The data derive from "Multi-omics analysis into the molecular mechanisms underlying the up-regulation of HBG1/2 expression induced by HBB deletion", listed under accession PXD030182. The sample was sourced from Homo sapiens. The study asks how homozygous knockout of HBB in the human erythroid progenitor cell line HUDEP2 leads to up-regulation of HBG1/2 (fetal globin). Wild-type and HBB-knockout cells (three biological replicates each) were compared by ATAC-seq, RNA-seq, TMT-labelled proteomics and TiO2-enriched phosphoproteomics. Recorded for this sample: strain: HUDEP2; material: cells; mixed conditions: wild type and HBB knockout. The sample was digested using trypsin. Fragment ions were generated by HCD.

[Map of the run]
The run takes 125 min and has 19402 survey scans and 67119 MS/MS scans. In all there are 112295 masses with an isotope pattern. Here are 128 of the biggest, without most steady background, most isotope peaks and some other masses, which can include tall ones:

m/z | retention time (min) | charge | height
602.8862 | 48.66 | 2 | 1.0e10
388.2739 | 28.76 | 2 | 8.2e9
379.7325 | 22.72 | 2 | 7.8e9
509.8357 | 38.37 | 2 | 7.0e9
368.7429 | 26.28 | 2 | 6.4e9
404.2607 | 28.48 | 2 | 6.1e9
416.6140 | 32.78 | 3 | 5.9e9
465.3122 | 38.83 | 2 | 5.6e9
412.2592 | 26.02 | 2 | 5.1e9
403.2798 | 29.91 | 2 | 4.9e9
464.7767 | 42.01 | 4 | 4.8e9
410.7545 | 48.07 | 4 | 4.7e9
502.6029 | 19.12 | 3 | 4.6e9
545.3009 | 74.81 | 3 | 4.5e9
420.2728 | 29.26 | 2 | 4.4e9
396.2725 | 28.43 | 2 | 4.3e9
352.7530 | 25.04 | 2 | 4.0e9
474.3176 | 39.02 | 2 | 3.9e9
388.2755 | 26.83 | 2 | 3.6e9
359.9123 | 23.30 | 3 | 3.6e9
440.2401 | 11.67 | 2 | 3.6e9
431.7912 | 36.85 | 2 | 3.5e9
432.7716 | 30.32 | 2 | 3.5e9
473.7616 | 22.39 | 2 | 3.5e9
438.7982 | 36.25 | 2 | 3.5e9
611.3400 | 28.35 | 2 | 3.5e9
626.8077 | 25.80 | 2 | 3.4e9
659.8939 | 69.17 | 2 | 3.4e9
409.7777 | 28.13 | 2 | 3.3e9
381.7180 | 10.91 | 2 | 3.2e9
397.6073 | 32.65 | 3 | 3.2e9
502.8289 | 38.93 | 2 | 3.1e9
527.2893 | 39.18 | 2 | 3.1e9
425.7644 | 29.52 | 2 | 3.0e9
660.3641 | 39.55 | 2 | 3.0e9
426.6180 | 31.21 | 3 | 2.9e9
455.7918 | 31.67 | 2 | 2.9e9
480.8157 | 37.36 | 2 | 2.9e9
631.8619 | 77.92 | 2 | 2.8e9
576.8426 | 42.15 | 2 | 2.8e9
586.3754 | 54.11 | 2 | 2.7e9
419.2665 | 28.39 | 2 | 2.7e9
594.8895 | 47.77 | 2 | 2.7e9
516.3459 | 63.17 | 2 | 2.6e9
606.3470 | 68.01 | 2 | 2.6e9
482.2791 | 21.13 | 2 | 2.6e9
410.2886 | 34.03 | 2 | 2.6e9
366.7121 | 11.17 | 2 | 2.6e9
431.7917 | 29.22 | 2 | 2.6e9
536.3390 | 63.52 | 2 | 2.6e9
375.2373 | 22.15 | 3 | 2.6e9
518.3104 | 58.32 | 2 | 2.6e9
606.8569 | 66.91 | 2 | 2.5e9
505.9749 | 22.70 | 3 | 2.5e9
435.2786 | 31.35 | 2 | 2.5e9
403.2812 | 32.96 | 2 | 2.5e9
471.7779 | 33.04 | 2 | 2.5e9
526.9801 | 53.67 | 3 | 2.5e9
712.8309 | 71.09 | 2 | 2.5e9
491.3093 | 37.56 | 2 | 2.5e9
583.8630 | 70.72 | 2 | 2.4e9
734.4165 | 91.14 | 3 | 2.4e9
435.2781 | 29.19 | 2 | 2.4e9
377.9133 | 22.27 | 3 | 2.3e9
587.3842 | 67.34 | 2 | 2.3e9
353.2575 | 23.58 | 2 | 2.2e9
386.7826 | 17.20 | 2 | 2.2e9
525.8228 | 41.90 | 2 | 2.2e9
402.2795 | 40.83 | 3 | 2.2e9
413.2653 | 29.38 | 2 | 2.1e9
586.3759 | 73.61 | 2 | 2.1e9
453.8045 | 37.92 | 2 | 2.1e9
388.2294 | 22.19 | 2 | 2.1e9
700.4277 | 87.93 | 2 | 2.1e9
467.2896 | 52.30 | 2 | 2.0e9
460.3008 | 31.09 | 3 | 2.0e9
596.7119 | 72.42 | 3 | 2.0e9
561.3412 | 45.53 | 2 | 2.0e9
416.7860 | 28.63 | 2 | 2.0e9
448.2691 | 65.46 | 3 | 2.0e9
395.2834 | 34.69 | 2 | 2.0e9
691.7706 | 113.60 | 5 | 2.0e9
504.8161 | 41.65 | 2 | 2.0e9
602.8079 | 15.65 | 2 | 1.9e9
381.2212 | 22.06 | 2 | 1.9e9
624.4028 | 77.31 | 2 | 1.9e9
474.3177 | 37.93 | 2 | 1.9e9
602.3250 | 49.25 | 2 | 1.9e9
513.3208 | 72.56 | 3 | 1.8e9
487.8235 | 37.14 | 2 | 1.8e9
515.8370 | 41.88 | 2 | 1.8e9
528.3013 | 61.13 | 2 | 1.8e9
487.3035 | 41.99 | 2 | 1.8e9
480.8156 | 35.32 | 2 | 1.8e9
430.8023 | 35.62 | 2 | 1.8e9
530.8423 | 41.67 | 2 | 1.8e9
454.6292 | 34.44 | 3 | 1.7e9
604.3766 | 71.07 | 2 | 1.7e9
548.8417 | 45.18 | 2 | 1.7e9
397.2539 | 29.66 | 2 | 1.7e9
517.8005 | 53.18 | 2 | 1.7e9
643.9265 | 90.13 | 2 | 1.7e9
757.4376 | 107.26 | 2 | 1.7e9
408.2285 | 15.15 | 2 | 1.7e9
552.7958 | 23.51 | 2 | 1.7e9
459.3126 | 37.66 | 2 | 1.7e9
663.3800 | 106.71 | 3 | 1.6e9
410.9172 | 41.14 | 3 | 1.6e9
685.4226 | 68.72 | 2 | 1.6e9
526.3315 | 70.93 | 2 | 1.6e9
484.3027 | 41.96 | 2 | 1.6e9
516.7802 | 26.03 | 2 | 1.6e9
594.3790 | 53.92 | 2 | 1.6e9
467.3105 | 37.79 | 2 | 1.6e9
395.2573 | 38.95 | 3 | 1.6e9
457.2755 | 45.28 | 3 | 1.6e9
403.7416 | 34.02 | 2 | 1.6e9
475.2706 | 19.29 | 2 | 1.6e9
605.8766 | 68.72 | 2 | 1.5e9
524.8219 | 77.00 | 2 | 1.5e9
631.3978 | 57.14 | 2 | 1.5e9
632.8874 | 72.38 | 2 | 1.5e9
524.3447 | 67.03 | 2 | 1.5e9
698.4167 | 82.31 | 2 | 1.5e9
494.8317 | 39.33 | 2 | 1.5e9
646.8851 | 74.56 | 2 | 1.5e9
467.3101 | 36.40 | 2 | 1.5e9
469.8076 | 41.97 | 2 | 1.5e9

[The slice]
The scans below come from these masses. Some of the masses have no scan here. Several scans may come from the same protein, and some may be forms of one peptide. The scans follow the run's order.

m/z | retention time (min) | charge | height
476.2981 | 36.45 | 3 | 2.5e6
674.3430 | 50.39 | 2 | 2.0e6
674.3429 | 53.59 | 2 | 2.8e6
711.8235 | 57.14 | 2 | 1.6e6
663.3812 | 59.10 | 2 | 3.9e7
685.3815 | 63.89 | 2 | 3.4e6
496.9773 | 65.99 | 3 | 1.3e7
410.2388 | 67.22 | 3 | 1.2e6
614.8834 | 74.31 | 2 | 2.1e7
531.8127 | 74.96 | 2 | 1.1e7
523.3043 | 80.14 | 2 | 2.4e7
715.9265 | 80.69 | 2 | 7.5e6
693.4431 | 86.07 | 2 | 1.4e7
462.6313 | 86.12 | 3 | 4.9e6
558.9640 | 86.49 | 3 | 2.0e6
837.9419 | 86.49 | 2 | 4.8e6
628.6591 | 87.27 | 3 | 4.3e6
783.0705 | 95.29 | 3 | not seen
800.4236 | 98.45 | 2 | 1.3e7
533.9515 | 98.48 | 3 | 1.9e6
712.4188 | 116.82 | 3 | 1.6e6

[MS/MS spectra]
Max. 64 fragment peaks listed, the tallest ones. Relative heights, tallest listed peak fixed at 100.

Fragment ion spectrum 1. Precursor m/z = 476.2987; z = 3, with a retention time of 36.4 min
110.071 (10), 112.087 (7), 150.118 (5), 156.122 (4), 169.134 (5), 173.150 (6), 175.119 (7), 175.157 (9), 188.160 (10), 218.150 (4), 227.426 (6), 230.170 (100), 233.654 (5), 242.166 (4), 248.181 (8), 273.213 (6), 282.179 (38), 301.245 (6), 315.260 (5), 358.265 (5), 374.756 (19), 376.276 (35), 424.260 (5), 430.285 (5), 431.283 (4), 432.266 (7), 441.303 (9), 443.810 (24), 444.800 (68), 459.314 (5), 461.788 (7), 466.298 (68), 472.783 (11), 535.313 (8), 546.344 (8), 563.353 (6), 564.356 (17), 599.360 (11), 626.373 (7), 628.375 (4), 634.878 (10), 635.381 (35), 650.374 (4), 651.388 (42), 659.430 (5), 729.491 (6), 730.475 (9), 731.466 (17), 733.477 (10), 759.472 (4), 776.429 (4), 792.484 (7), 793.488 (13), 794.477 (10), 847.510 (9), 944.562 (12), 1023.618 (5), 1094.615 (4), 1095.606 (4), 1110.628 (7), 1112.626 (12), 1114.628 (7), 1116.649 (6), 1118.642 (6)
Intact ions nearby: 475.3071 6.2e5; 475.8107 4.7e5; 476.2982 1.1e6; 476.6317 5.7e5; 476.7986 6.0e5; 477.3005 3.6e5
Peak annotations:
376.276	y1 +K[+229.1629]
564.356	y3 +ST
651.388	y4 +S
847.510	y6 +PV
424.260	y6++
944.562	y7 +P
472.783	y7++
242.166	b2++ +[+229.1629]-PR
432.266	b6++
358.265	y1-H2O
459.314	y2-H2O
546.344	y3-H2O
466.298	b2-NH3
233.654	b2-NH3++
563.353	b3-NH3
282.179	b3-NH3++
759.472	b5-NH3
112.087	immonium R-NH3
230.170	cleaved tag
Leading candidate: [+229.1629]-PRPPVSSTK[+229.1629]
Estimated probability: 0.98

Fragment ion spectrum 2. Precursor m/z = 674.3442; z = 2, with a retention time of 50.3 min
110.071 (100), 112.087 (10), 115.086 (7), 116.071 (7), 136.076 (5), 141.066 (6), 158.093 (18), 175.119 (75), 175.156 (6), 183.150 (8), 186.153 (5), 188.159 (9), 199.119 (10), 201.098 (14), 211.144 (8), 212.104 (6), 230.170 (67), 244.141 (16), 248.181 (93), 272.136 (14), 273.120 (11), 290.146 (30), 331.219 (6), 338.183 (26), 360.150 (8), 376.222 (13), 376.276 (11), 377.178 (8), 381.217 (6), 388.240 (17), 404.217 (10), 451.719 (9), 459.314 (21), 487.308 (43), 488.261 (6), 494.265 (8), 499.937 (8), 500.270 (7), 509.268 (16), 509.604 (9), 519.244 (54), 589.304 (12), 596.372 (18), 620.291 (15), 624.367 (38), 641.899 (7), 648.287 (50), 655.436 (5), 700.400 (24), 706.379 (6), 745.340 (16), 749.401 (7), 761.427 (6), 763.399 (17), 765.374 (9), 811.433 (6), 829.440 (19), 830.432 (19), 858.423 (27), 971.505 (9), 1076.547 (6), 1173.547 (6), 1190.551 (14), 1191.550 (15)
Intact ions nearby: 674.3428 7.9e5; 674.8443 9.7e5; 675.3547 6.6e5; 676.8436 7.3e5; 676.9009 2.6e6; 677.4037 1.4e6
Peak annotations:
175.119	y1 +R
290.146	y2 +N[+0.9840]
377.178	y3 +S
700.400	y6 +PIL
829.440	y7 +E
404.217	b1 +[+229.1629]-C[+71.0371]
519.244	b2 +D
648.287	b3 +E
745.340	b4 +P
858.423	b5 +I
971.505	b6 +L
158.093	y1-NH3
272.136	y2-H2O
273.120	y2-NH3
360.150	y3-NH3
811.433	y7-H2O
376.222	a1
620.291	a3
830.432	a5
112.087	immonium R-NH3
230.170	cleaved tag
Leading candidate: [+229.1629]-C[+71.0371]DEPILSN[+0.9840]R
Estimated probability: 0.90

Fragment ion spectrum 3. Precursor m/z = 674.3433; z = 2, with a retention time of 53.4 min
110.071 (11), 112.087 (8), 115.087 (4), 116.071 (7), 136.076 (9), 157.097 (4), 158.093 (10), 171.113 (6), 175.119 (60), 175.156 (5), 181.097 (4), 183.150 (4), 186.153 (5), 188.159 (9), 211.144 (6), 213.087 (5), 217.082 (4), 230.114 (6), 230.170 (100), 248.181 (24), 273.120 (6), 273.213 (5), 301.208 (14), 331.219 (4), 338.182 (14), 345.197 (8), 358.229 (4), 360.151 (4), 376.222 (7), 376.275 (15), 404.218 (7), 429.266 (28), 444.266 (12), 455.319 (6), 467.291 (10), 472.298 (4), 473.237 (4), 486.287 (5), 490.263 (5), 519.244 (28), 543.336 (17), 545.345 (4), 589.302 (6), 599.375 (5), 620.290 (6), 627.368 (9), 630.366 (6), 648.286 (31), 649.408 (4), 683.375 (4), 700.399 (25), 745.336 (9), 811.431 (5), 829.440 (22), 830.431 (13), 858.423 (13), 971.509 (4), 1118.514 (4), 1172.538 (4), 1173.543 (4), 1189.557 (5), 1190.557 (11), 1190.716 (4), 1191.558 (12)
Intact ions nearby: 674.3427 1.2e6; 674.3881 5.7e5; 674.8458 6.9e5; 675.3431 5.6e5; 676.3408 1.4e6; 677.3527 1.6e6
The same precursor as scan 2, but 3 min later. The peaks in common include scan 2's b2, b3, b4, b5, b6, y1, y6 and y7.
Peak annotations:
175.119	y1 +R
490.263	y4 +LSN[+0.9840]
700.399	y6 +PI
829.440	y7 +E
404.218	b1 +[+229.1629]-C[+71.0371]
519.244	b2 +D
648.286	b3 +E
745.336	b4 +P
858.423	b5 +I
971.509	b6 +L
158.093	y1-NH3
273.120	y2-NH3
360.151	y3-NH3
473.237	y4-NH3
683.375	y6-NH3
811.431	y7-H2O
376.222	a1
620.290	a3
830.431	a5
112.087	immonium R-NH3
230.170	cleaved tag
Leading candidate: [+229.1629]-C[+71.0371]DEPILSN[+0.9840]R
Estimated probability: 0.90

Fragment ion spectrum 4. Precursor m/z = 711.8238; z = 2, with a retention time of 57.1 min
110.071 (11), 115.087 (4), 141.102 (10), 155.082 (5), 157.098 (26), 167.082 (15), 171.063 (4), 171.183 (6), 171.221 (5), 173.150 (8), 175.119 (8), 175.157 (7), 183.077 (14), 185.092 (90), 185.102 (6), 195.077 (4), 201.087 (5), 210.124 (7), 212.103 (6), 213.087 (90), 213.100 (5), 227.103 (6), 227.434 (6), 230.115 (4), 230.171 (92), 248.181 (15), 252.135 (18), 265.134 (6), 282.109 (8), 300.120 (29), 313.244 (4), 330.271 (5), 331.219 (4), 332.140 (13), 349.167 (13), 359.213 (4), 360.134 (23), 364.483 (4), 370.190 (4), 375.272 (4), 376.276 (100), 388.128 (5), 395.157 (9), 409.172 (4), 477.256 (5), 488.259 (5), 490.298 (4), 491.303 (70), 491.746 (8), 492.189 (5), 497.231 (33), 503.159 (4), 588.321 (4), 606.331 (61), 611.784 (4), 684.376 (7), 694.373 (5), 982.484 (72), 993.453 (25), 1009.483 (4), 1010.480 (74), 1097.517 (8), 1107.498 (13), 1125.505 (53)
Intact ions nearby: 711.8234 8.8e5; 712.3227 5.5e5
Peak annotations: -
Leading candidate: unknown

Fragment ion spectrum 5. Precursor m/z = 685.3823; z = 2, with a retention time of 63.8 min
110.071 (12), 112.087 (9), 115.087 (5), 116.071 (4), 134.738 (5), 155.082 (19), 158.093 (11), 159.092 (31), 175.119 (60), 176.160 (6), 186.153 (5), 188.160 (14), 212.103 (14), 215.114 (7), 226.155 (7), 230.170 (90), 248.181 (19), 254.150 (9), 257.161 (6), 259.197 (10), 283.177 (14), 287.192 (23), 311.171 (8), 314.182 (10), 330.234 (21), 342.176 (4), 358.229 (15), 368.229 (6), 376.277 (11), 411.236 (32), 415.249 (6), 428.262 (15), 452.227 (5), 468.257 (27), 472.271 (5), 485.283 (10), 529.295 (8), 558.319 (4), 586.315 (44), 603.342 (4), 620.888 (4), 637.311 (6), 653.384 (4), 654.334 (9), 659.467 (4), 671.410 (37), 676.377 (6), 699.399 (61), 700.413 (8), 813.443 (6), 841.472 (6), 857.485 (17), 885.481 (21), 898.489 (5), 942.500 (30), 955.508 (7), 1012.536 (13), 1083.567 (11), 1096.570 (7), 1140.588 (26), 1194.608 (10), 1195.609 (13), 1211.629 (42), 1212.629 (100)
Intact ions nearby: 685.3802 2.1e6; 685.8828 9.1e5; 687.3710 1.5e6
Peak annotations:
175.119	y1 +R
428.262	y4 +PGV
485.283	y5 +G
841.472	y8 +GLW
898.489	y9 +G
955.508	y10 +G
1012.536	y11 +G
1083.567	y12 +A
287.192	b1 +[+229.1629]-G
358.229	b2 +A
415.249	b3 +G
472.271	b4 +G
529.295	b5 +G
586.315	b6 +G
699.399	b7 +L
885.481	b8 +W
942.500	b9 +G
1096.570	b11 +PG
158.093	y1-NH3
257.161	y2-NH3
314.182	y3-NH3
411.236	y4-NH3
468.257	y5-NH3
654.334	y6-NH3
259.197	a1
330.234	a2
558.319	a6
857.485	a8
676.377	p-H2O++
155.082	internal GP
212.103	internal GPG
254.150	internal PGV
311.171	internal GPGV
112.087	immonium R-NH3
159.092	immonium W
230.170	cleaved tag
Leading candidate: [+229.1629]-GAGGGGLWGPGVR
Estimated probability: 0.99

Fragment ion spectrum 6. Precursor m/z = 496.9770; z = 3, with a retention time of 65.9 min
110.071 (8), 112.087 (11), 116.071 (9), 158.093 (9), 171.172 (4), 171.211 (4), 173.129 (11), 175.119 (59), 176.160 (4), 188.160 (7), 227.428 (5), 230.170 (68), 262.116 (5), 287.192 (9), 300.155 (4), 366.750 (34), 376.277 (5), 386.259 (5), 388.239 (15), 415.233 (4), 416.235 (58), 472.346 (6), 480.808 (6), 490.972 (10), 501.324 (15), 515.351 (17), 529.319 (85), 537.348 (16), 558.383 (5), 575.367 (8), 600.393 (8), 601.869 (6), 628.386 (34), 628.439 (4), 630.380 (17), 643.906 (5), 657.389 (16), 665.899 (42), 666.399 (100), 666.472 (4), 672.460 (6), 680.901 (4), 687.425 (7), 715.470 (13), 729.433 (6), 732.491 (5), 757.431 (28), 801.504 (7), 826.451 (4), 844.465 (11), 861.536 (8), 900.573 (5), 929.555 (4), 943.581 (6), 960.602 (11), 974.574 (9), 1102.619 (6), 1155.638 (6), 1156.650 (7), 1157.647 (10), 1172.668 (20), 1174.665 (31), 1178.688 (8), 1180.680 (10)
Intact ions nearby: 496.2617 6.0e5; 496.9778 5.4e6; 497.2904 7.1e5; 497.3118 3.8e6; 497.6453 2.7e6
Peak annotations:
175.119	y1 +R
732.491	y4 +SLK[+229.1629]
366.750	y4++
861.536	y5 +E
960.602	y6 +V
480.808	y6++
537.348	y7++ +L
601.869	y8++ +E
287.192	b1 +[+229.1629]-G
416.235	b2 +E
529.319	b3 +L
628.386	b4 +V
757.431	b5 +E
844.465	b6 +S
158.093	y1-NH3
515.351	y2-NH3
628.439	y3-NH3
715.470	y4-NH3
943.581	y6-NH3
826.451	b6-H2O
388.239	a2
501.324	a3
600.393	a4
729.433	a5
490.972	p-H2O+++
558.383	internal SLK[+229.1629]
687.425	internal ESLK[+229.1629]
112.087	immonium R-NH3
230.170	cleaved tag
Leading candidate: [+229.1629]-GELVESLK[+229.1629]R
Estimated probability: 0.99

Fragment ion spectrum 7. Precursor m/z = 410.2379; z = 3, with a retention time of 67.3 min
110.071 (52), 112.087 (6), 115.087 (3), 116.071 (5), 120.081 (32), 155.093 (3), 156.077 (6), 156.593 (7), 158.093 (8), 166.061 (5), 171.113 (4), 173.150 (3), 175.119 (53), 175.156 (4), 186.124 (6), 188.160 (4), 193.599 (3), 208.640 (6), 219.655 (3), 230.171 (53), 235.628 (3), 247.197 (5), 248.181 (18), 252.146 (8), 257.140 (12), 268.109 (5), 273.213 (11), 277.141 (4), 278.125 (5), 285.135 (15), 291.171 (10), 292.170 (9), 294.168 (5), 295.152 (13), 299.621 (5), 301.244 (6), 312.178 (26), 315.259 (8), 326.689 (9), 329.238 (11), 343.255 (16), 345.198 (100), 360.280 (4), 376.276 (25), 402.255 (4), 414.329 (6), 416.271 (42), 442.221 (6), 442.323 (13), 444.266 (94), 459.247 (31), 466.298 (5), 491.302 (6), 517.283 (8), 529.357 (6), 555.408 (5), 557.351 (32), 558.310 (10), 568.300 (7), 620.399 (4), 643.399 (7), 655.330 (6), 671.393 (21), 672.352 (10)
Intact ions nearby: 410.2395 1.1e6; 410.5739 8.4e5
Peak annotations:
175.119	y1 +R
312.178	y2 +H
156.593	y2++
459.247	y3 +F
558.310	y4 +V
672.352	y5 +N
345.198	b1 +[+229.1629]-D
444.266	b2 +V
557.351	b3 +I
671.393	b4 +N
158.093	y1-NH3
294.168	y2-H2O
295.152	y2-NH3
442.221	y3-NH3
655.330	y5-NH3
416.271	a2
529.357	a3
643.399	a4
257.140	internal FH-CO
285.135	internal FH
110.071	immonium H
112.087	immonium R-NH3
120.081	immonium F
230.171	cleaved tag
Leading candidate: [+229.1629]-DVINVFHR
Estimated probability: 0.99

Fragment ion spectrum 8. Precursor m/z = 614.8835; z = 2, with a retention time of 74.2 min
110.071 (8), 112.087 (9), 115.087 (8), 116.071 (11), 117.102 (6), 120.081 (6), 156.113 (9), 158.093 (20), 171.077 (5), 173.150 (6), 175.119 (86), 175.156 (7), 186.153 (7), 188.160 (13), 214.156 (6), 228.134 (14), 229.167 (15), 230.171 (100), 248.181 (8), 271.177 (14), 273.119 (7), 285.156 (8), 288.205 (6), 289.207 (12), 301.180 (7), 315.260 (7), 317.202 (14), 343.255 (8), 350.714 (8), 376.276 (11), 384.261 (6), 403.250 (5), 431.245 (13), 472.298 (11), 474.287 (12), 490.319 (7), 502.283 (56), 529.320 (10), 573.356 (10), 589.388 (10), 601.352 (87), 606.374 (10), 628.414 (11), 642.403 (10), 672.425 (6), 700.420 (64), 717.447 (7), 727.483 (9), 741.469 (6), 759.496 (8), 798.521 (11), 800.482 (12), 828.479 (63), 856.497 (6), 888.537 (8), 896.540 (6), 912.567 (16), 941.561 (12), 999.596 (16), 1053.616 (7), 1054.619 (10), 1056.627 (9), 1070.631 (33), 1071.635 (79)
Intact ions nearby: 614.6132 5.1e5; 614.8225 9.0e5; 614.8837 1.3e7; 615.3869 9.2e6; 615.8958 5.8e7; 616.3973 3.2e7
Peak annotations:
175.119	y1 +R
288.205	y2 +L
628.414	y5 +VQI
727.483	y6 +V
798.521	y7 +A
912.567	y8 +N
317.202	b1 +[+229.1629]-S
431.245	b2 +N
502.283	b3 +A
601.352	b4 +V
700.420	b5 +V
828.479	b6 +Q
941.561	b7 +I
158.093	y1-NH3
271.177	y2-NH3
384.261	y3-NH3
289.207	a1
403.250	a2
474.287	a3
573.356	a4
672.425	a5
800.482	a6
606.374	p-NH3++
228.134	internal VQ
285.156	internal NAV
112.087	immonium R-NH3
230.171	cleaved tag
Leading candidate: [+229.1629]-SNAVVQILR
Estimated probability: 0.99

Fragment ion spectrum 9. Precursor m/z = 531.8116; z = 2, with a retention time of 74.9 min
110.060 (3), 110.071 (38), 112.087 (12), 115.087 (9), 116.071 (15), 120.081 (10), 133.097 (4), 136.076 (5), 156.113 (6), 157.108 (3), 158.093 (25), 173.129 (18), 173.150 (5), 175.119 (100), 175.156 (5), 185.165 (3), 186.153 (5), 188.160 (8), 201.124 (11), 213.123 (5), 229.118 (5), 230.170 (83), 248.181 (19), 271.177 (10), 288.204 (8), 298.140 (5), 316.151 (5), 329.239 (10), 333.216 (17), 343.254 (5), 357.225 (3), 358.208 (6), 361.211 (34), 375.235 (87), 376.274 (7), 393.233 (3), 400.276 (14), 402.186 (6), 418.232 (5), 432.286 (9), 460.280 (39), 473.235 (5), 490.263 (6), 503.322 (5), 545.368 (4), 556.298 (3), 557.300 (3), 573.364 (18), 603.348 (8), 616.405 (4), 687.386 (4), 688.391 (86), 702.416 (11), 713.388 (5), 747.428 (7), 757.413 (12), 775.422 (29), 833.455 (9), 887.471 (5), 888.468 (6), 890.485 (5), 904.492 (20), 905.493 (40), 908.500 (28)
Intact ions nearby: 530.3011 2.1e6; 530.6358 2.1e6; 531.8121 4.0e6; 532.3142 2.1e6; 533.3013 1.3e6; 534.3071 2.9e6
Peak annotations:
175.119	y1 +R
288.204	y2 +L
375.235	y3 +S
490.263	y4 +D
603.348	y5 +L
702.416	y6 +V
361.211	b1 +[+229.1629]-M
460.280	b2 +V
573.364	b3 +L
688.391	b4 +D
775.422	b5 +S
157.108	y1-H2O
158.093	y1-NH3
271.177	y2-NH3
357.225	y3-H2O
358.208	y3-NH3
473.235	y4-NH3
757.413	b5-H2O
333.216	a1
432.286	a2
545.368	a3
747.428	a5
173.129	internal SL-CO
201.124	internal SL
229.118	internal LD
298.140	internal LDS-H2O
316.151	internal LDS
112.087	immonium R-NH3
230.170	cleaved tag
Leading candidate: [+229.1629]-MVLDSLR
Estimated probability: 0.99

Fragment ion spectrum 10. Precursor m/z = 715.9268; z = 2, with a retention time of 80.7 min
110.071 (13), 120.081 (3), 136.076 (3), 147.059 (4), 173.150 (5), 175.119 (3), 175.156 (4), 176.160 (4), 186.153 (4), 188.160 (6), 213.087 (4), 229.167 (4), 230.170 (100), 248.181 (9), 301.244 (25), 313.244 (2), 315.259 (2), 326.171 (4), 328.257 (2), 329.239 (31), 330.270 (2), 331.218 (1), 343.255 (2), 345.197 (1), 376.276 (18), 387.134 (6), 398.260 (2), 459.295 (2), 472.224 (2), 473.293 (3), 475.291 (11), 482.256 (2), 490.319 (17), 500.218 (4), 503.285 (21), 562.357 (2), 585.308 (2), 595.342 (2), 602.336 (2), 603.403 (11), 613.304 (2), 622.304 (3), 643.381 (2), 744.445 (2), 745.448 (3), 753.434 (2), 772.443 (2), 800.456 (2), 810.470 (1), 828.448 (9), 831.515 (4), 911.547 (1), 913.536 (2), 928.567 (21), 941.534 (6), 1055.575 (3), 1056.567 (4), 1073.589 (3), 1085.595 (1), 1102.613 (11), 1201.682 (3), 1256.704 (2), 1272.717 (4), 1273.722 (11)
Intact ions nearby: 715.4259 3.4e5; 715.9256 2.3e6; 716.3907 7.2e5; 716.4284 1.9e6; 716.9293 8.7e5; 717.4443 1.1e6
Peak annotations:
376.276	y1 +K[+229.1629]
490.319	y2 +N
603.403	y3 +L
831.515	y5 +DL
928.567	y6 +P
1102.613	y7 +C[+71.0371]
329.239	b1 +[+229.1629]-V
503.285	b2 +C[+71.0371]
828.448	b5 +PDL
941.534	b6 +L
1055.575	b7 +N
473.293	y2-NH3
911.547	y6-NH3
1085.595	y7-NH3
301.244	a1
475.291	a2
800.456	a5
913.536	a6
213.087	internal PD
326.171	internal PDL
387.134	internal C[+71.0371]PD
500.218	internal C[+71.0371]PDL
230.170	cleaved tag
Leading candidate: [+229.1629]-VC[+71.0371]PDLLNK[+229.1629]
Estimated probability: 0.90

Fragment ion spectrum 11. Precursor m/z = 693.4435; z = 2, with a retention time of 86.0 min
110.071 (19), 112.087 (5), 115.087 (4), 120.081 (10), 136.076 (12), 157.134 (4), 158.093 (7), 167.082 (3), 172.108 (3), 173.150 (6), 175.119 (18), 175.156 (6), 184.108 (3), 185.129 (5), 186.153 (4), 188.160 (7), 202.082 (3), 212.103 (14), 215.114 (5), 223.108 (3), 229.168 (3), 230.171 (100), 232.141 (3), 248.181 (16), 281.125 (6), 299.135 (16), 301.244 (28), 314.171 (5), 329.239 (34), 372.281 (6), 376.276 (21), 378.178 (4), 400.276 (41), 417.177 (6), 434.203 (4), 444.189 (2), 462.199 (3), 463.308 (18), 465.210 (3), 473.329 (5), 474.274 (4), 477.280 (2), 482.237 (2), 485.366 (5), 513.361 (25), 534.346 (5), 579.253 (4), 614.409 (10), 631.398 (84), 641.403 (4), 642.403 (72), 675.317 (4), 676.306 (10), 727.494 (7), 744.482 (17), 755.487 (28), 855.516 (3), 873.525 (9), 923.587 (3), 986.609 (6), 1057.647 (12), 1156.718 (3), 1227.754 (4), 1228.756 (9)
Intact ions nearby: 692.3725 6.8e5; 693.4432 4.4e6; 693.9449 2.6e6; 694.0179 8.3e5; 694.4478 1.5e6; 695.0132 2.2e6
Peak annotations:
376.276	y1 +K[+229.1629]
463.308	y2 +S
534.346	y3 +A
631.398	y4 +P
744.482	y5 +L
873.525	y6 +E
986.609	y7 +L
1057.647	y8 +A
329.239	b1 +[+229.1629]-V
400.276	b2 +A
513.361	b3 +L
642.403	b4 +E
755.487	b5 +L
855.516	y6-H2O
301.244	a1
372.281	a2
485.366	a3
614.409	a4
727.494	a5
157.134	internal AL-CO
185.129	internal AL
314.171	internal ALE
230.171	cleaved tag
Leading candidate: [+229.1629]-VALELPASK[+229.1629]
Estimated probability: 0.99

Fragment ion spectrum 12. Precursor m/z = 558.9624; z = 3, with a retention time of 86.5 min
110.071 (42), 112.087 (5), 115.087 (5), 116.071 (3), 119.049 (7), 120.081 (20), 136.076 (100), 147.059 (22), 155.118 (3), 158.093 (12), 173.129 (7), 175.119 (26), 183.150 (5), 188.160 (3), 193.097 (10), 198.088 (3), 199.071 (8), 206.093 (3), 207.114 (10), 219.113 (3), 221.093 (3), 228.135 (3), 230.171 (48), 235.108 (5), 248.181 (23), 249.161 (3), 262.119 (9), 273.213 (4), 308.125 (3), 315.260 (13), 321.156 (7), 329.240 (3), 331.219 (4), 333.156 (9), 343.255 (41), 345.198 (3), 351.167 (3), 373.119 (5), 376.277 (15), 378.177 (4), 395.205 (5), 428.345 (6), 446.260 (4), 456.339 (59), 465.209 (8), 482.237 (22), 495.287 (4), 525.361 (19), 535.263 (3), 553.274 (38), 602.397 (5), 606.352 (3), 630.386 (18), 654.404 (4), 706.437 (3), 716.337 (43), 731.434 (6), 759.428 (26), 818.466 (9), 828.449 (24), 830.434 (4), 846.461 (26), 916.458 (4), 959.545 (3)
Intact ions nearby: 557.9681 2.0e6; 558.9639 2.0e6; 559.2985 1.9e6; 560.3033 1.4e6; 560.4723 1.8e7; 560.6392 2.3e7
Peak annotations:
175.119	y1 +R
395.205	y3 +GY
482.237	y4 +S
553.274	y5 +A
716.337	y6 +Y
916.458	y8 +SL
343.255	b1 +[+229.1629]-L
456.339	b2 +I
630.386	b3 +C[+71.0371]
759.428	b4 +E
846.461	b5 +S
959.545	b6 +L
158.093	y1-NH3
321.156	y2-NH3
378.177	y3-NH3
465.209	y4-NH3
535.263	y5-H2O
828.449	b5-H2O
315.260	a1
428.345	a2
602.397	a3
731.434	a4
818.466	a5
193.097	internal GY-CO
207.114	internal YA-CO
221.093	internal GY
235.108	internal YA
308.125	internal SGY
112.087	immonium R-NH3
136.076	immonium Y
230.171	cleaved tag
Leading candidate: [+229.1629]-LIC[+71.0371]ESLYASGYR
Estimated probability: 0.90

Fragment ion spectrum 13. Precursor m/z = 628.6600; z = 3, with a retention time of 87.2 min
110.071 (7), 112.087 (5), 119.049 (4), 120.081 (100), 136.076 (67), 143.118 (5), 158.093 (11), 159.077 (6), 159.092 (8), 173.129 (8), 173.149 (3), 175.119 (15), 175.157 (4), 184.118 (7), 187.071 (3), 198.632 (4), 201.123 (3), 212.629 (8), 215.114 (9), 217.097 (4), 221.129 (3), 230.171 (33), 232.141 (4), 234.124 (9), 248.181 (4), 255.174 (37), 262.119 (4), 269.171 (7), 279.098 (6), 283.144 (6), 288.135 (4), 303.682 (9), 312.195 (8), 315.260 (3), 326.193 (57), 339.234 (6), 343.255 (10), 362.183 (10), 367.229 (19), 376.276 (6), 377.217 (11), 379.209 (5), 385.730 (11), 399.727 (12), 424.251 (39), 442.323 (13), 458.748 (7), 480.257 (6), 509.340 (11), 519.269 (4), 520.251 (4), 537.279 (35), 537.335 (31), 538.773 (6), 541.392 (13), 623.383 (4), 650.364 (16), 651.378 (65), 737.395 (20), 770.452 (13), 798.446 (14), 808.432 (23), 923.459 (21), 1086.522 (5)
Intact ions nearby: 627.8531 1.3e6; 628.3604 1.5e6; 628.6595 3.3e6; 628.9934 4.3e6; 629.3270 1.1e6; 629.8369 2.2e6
Peak annotations:
175.119	y1 +R
232.141	y2 +G
379.209	y3 +F
480.257	y4 +T
537.279	y5 +G
650.364	y6 +L
737.395	y7 +S
808.432	y8 +A
923.459	y9 +D
1086.522	y10 +Y
367.229	b1 +[+229.1629]-H
184.118	b1++
424.251	b2 +G
212.629	b2++
537.335	b3 +I
269.171	b3++
651.378	b4 +N
326.193	b4++
798.446	b5 +F
399.727	b5++
538.773	b7++ +YD
158.093	y1-NH3
215.114	y2-NH3
362.183	y3-NH3
519.269	y5-H2O
520.251	y5-NH3
339.234	a1
509.340	a3
623.383	a4
770.452	a5
159.077	internal AS
173.129	internal SL-CO
187.071	internal DA
201.123	internal SL
234.124	internal NF-CO
262.119	internal NF
279.098	internal YD
110.071	immonium H
112.087	immonium R-NH3
120.081	immonium F
136.076	immonium Y
230.171	cleaved tag
Leading candidate: [+229.1629]-HGINFYDASLGTFGR
Estimated probability: 0.99

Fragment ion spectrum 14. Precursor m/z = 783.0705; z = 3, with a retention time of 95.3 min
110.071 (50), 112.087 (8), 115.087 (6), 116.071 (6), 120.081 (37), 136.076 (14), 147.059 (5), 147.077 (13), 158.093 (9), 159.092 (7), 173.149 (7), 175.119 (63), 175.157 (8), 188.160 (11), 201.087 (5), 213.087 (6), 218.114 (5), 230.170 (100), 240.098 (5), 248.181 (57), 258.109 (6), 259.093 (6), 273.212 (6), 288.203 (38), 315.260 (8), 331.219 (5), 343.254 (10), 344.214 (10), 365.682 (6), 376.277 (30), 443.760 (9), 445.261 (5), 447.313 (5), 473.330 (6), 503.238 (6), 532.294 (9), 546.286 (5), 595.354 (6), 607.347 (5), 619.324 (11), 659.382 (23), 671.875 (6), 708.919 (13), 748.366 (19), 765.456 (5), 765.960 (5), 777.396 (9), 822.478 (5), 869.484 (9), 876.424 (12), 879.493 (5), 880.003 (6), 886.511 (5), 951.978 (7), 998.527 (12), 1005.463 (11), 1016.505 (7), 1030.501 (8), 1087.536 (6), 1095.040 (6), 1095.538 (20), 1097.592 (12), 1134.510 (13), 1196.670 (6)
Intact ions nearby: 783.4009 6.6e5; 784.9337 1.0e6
Peak annotations:
175.119	y1 +R
288.203	y2 +I
546.286	y4 +EE
886.511	y7 +ALR
443.760	y7++
607.347	y10++ +VVE
671.875	y11++ +E
951.978	y16++
344.214	b1 +[+229.1629]-N
445.261	b2 +T
532.294	b3 +S
619.324	b4 +S
748.366	b5 +E
876.424	b6 +Q
1005.463	b7 +E
1134.510	b8 +E
1030.501	b16++
158.093	y1-NH3
869.484	y7-NH3
998.527	y8-NH3
1097.592	y9-NH3
1196.670	y10-NH3
777.396	p-NH3+++
112.087	immonium R-NH3
230.170	cleaved tag
Leading candidate: [+229.1629]-NTSSEQEEVVEALREEIR
Estimated probability: 0.99

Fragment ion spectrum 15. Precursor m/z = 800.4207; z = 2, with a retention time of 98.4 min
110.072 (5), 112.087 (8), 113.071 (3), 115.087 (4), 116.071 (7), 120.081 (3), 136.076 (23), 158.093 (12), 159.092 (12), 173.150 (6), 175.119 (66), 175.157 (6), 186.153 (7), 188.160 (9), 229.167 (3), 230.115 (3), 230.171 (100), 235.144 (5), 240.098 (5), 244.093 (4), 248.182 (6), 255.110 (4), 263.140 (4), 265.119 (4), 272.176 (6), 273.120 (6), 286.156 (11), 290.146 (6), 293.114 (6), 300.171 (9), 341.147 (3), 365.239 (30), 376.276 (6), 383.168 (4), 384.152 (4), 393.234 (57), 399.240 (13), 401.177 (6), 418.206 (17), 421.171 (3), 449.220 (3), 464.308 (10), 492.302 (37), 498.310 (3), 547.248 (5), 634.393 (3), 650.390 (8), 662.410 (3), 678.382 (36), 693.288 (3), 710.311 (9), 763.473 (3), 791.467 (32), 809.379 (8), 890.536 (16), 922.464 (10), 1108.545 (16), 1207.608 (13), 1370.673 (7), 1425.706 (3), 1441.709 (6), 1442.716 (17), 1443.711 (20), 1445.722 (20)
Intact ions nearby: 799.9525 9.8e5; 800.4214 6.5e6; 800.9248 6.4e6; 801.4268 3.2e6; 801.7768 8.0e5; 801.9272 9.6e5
Peak annotations:
175.119	y1 +R
290.146	y2 +D
418.206	y3 +Q
547.248	y4 +E
710.311	y5 +Y
809.379	y6 +V
922.464	y7 +L
1108.545	y8 +W
1207.608	y9 +V
393.234	b1 +[+229.1629]-Y
492.302	b2 +V
678.382	b3 +W
791.467	b4 +L
890.536	b5 +V
158.093	y1-NH3
273.120	y2-NH3
401.177	y3-NH3
693.288	y5-NH3
365.239	a1
464.308	a2
650.390	a3
763.473	a4
235.144	internal VY-CO
244.093	internal QD
263.140	internal VY
265.119	internal YE-CO
272.176	internal WL-CO
286.156	internal VW
293.114	internal YE
300.171	internal WL
399.240	internal VWL
421.171	internal YEQ
498.310	internal VWLV
112.087	immonium R-NH3
136.076	immonium Y
159.092	immonium W
230.171	cleaved tag
Leading candidate: [+229.1629]-YVWLVYEQDR
Estimated probability: 0.99

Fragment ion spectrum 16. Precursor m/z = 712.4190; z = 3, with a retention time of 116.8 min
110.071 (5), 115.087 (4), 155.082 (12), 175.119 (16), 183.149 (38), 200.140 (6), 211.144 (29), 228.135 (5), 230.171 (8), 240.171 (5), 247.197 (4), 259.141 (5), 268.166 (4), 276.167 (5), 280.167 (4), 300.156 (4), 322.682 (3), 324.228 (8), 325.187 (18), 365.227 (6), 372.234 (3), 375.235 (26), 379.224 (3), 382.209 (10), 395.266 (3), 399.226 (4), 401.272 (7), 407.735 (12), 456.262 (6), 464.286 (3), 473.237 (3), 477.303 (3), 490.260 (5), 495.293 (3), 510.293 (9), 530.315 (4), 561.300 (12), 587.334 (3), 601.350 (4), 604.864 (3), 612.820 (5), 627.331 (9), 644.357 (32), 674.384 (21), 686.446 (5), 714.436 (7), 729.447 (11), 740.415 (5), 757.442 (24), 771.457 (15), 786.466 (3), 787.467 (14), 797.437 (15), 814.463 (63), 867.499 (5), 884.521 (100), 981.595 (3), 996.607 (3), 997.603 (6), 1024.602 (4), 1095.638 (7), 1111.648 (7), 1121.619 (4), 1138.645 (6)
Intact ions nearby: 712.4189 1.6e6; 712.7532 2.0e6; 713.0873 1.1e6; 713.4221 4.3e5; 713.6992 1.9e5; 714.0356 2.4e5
Peak annotations: -
Leading candidate: no peptide assigned

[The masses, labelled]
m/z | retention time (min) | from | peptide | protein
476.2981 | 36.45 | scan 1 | [+229.1629]-PRPPVSSTK[+229.1629] | NCBP3
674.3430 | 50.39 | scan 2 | [+229.1629]-C[+71.0371]DEPILSN[+0.9840]R | PEBP1
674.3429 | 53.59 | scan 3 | [+229.1629]-C[+71.0371]DEPILSN[+0.9840]R | PEBP1
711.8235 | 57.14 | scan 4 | unlabelled | -
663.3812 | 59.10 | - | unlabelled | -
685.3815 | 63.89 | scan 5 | [+229.1629]-GAGGGGLWGPGVR | GLRX5
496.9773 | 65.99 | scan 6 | [+229.1629]-GELVESLK[+229.1629]R | AUP1
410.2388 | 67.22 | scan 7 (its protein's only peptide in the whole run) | [+229.1629]-DVINVFHR | CCNL2 (rests on one peptide)
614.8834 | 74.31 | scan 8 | [+229.1629]-SNAVVQILR | GLRX5
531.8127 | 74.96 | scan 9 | [+229.1629]-MVLDSLR | SLC35F6
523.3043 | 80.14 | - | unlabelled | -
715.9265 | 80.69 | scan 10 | [+229.1629]-VC[+71.0371]PDLLNK[+229.1629] | URB1
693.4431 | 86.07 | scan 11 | [+229.1629]-VALELPASK[+229.1629] | URB1
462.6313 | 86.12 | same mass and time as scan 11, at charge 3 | [+229.1629]-VALELPASK[+229.1629] | URB1
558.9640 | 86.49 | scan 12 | [+229.1629]-LIC[+71.0371]ESLYASGYR | URB1
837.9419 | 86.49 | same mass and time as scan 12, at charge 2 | [+229.1629]-LIC[+71.0371]ESLYASGYR | URB1
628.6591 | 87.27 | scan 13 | [+229.1629]-HGINFYDASLGTFGR | URB1
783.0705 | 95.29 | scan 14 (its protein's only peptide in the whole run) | [+229.1629]-NTSSEQEEVVEALREEIR | MAP3K1 (rests on one peptide)
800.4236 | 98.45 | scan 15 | [+229.1629]-YVWLVYEQDR | PEBP1
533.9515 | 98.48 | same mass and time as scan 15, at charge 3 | [+229.1629]-YVWLVYEQDR | PEBP1
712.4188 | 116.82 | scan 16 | unlabelled | -

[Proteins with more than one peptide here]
- Scans 2, 3 and 15: 2 peptides of Phosphatidylethanolamine-binding protein 1 (PEBP1, P30086). These scans cover residues 120-129 and 133-141 of its 187 residues.
- Scans 5 and 8: 2 peptides of Glutaredoxin-related protein 5, mitochondrial (GLRX5, Q86SX6). These scans cover residues 18-30 and 70-78 of its 157 residues.
- Scans 10, 11, 12 and 13: 4 peptides of Nucleolar pre-ribosomal-associated protein 1 (URB1, O60287). These scans cover residues 134-145, 320-334, 366-373 and 608-616 of its 2271 residues.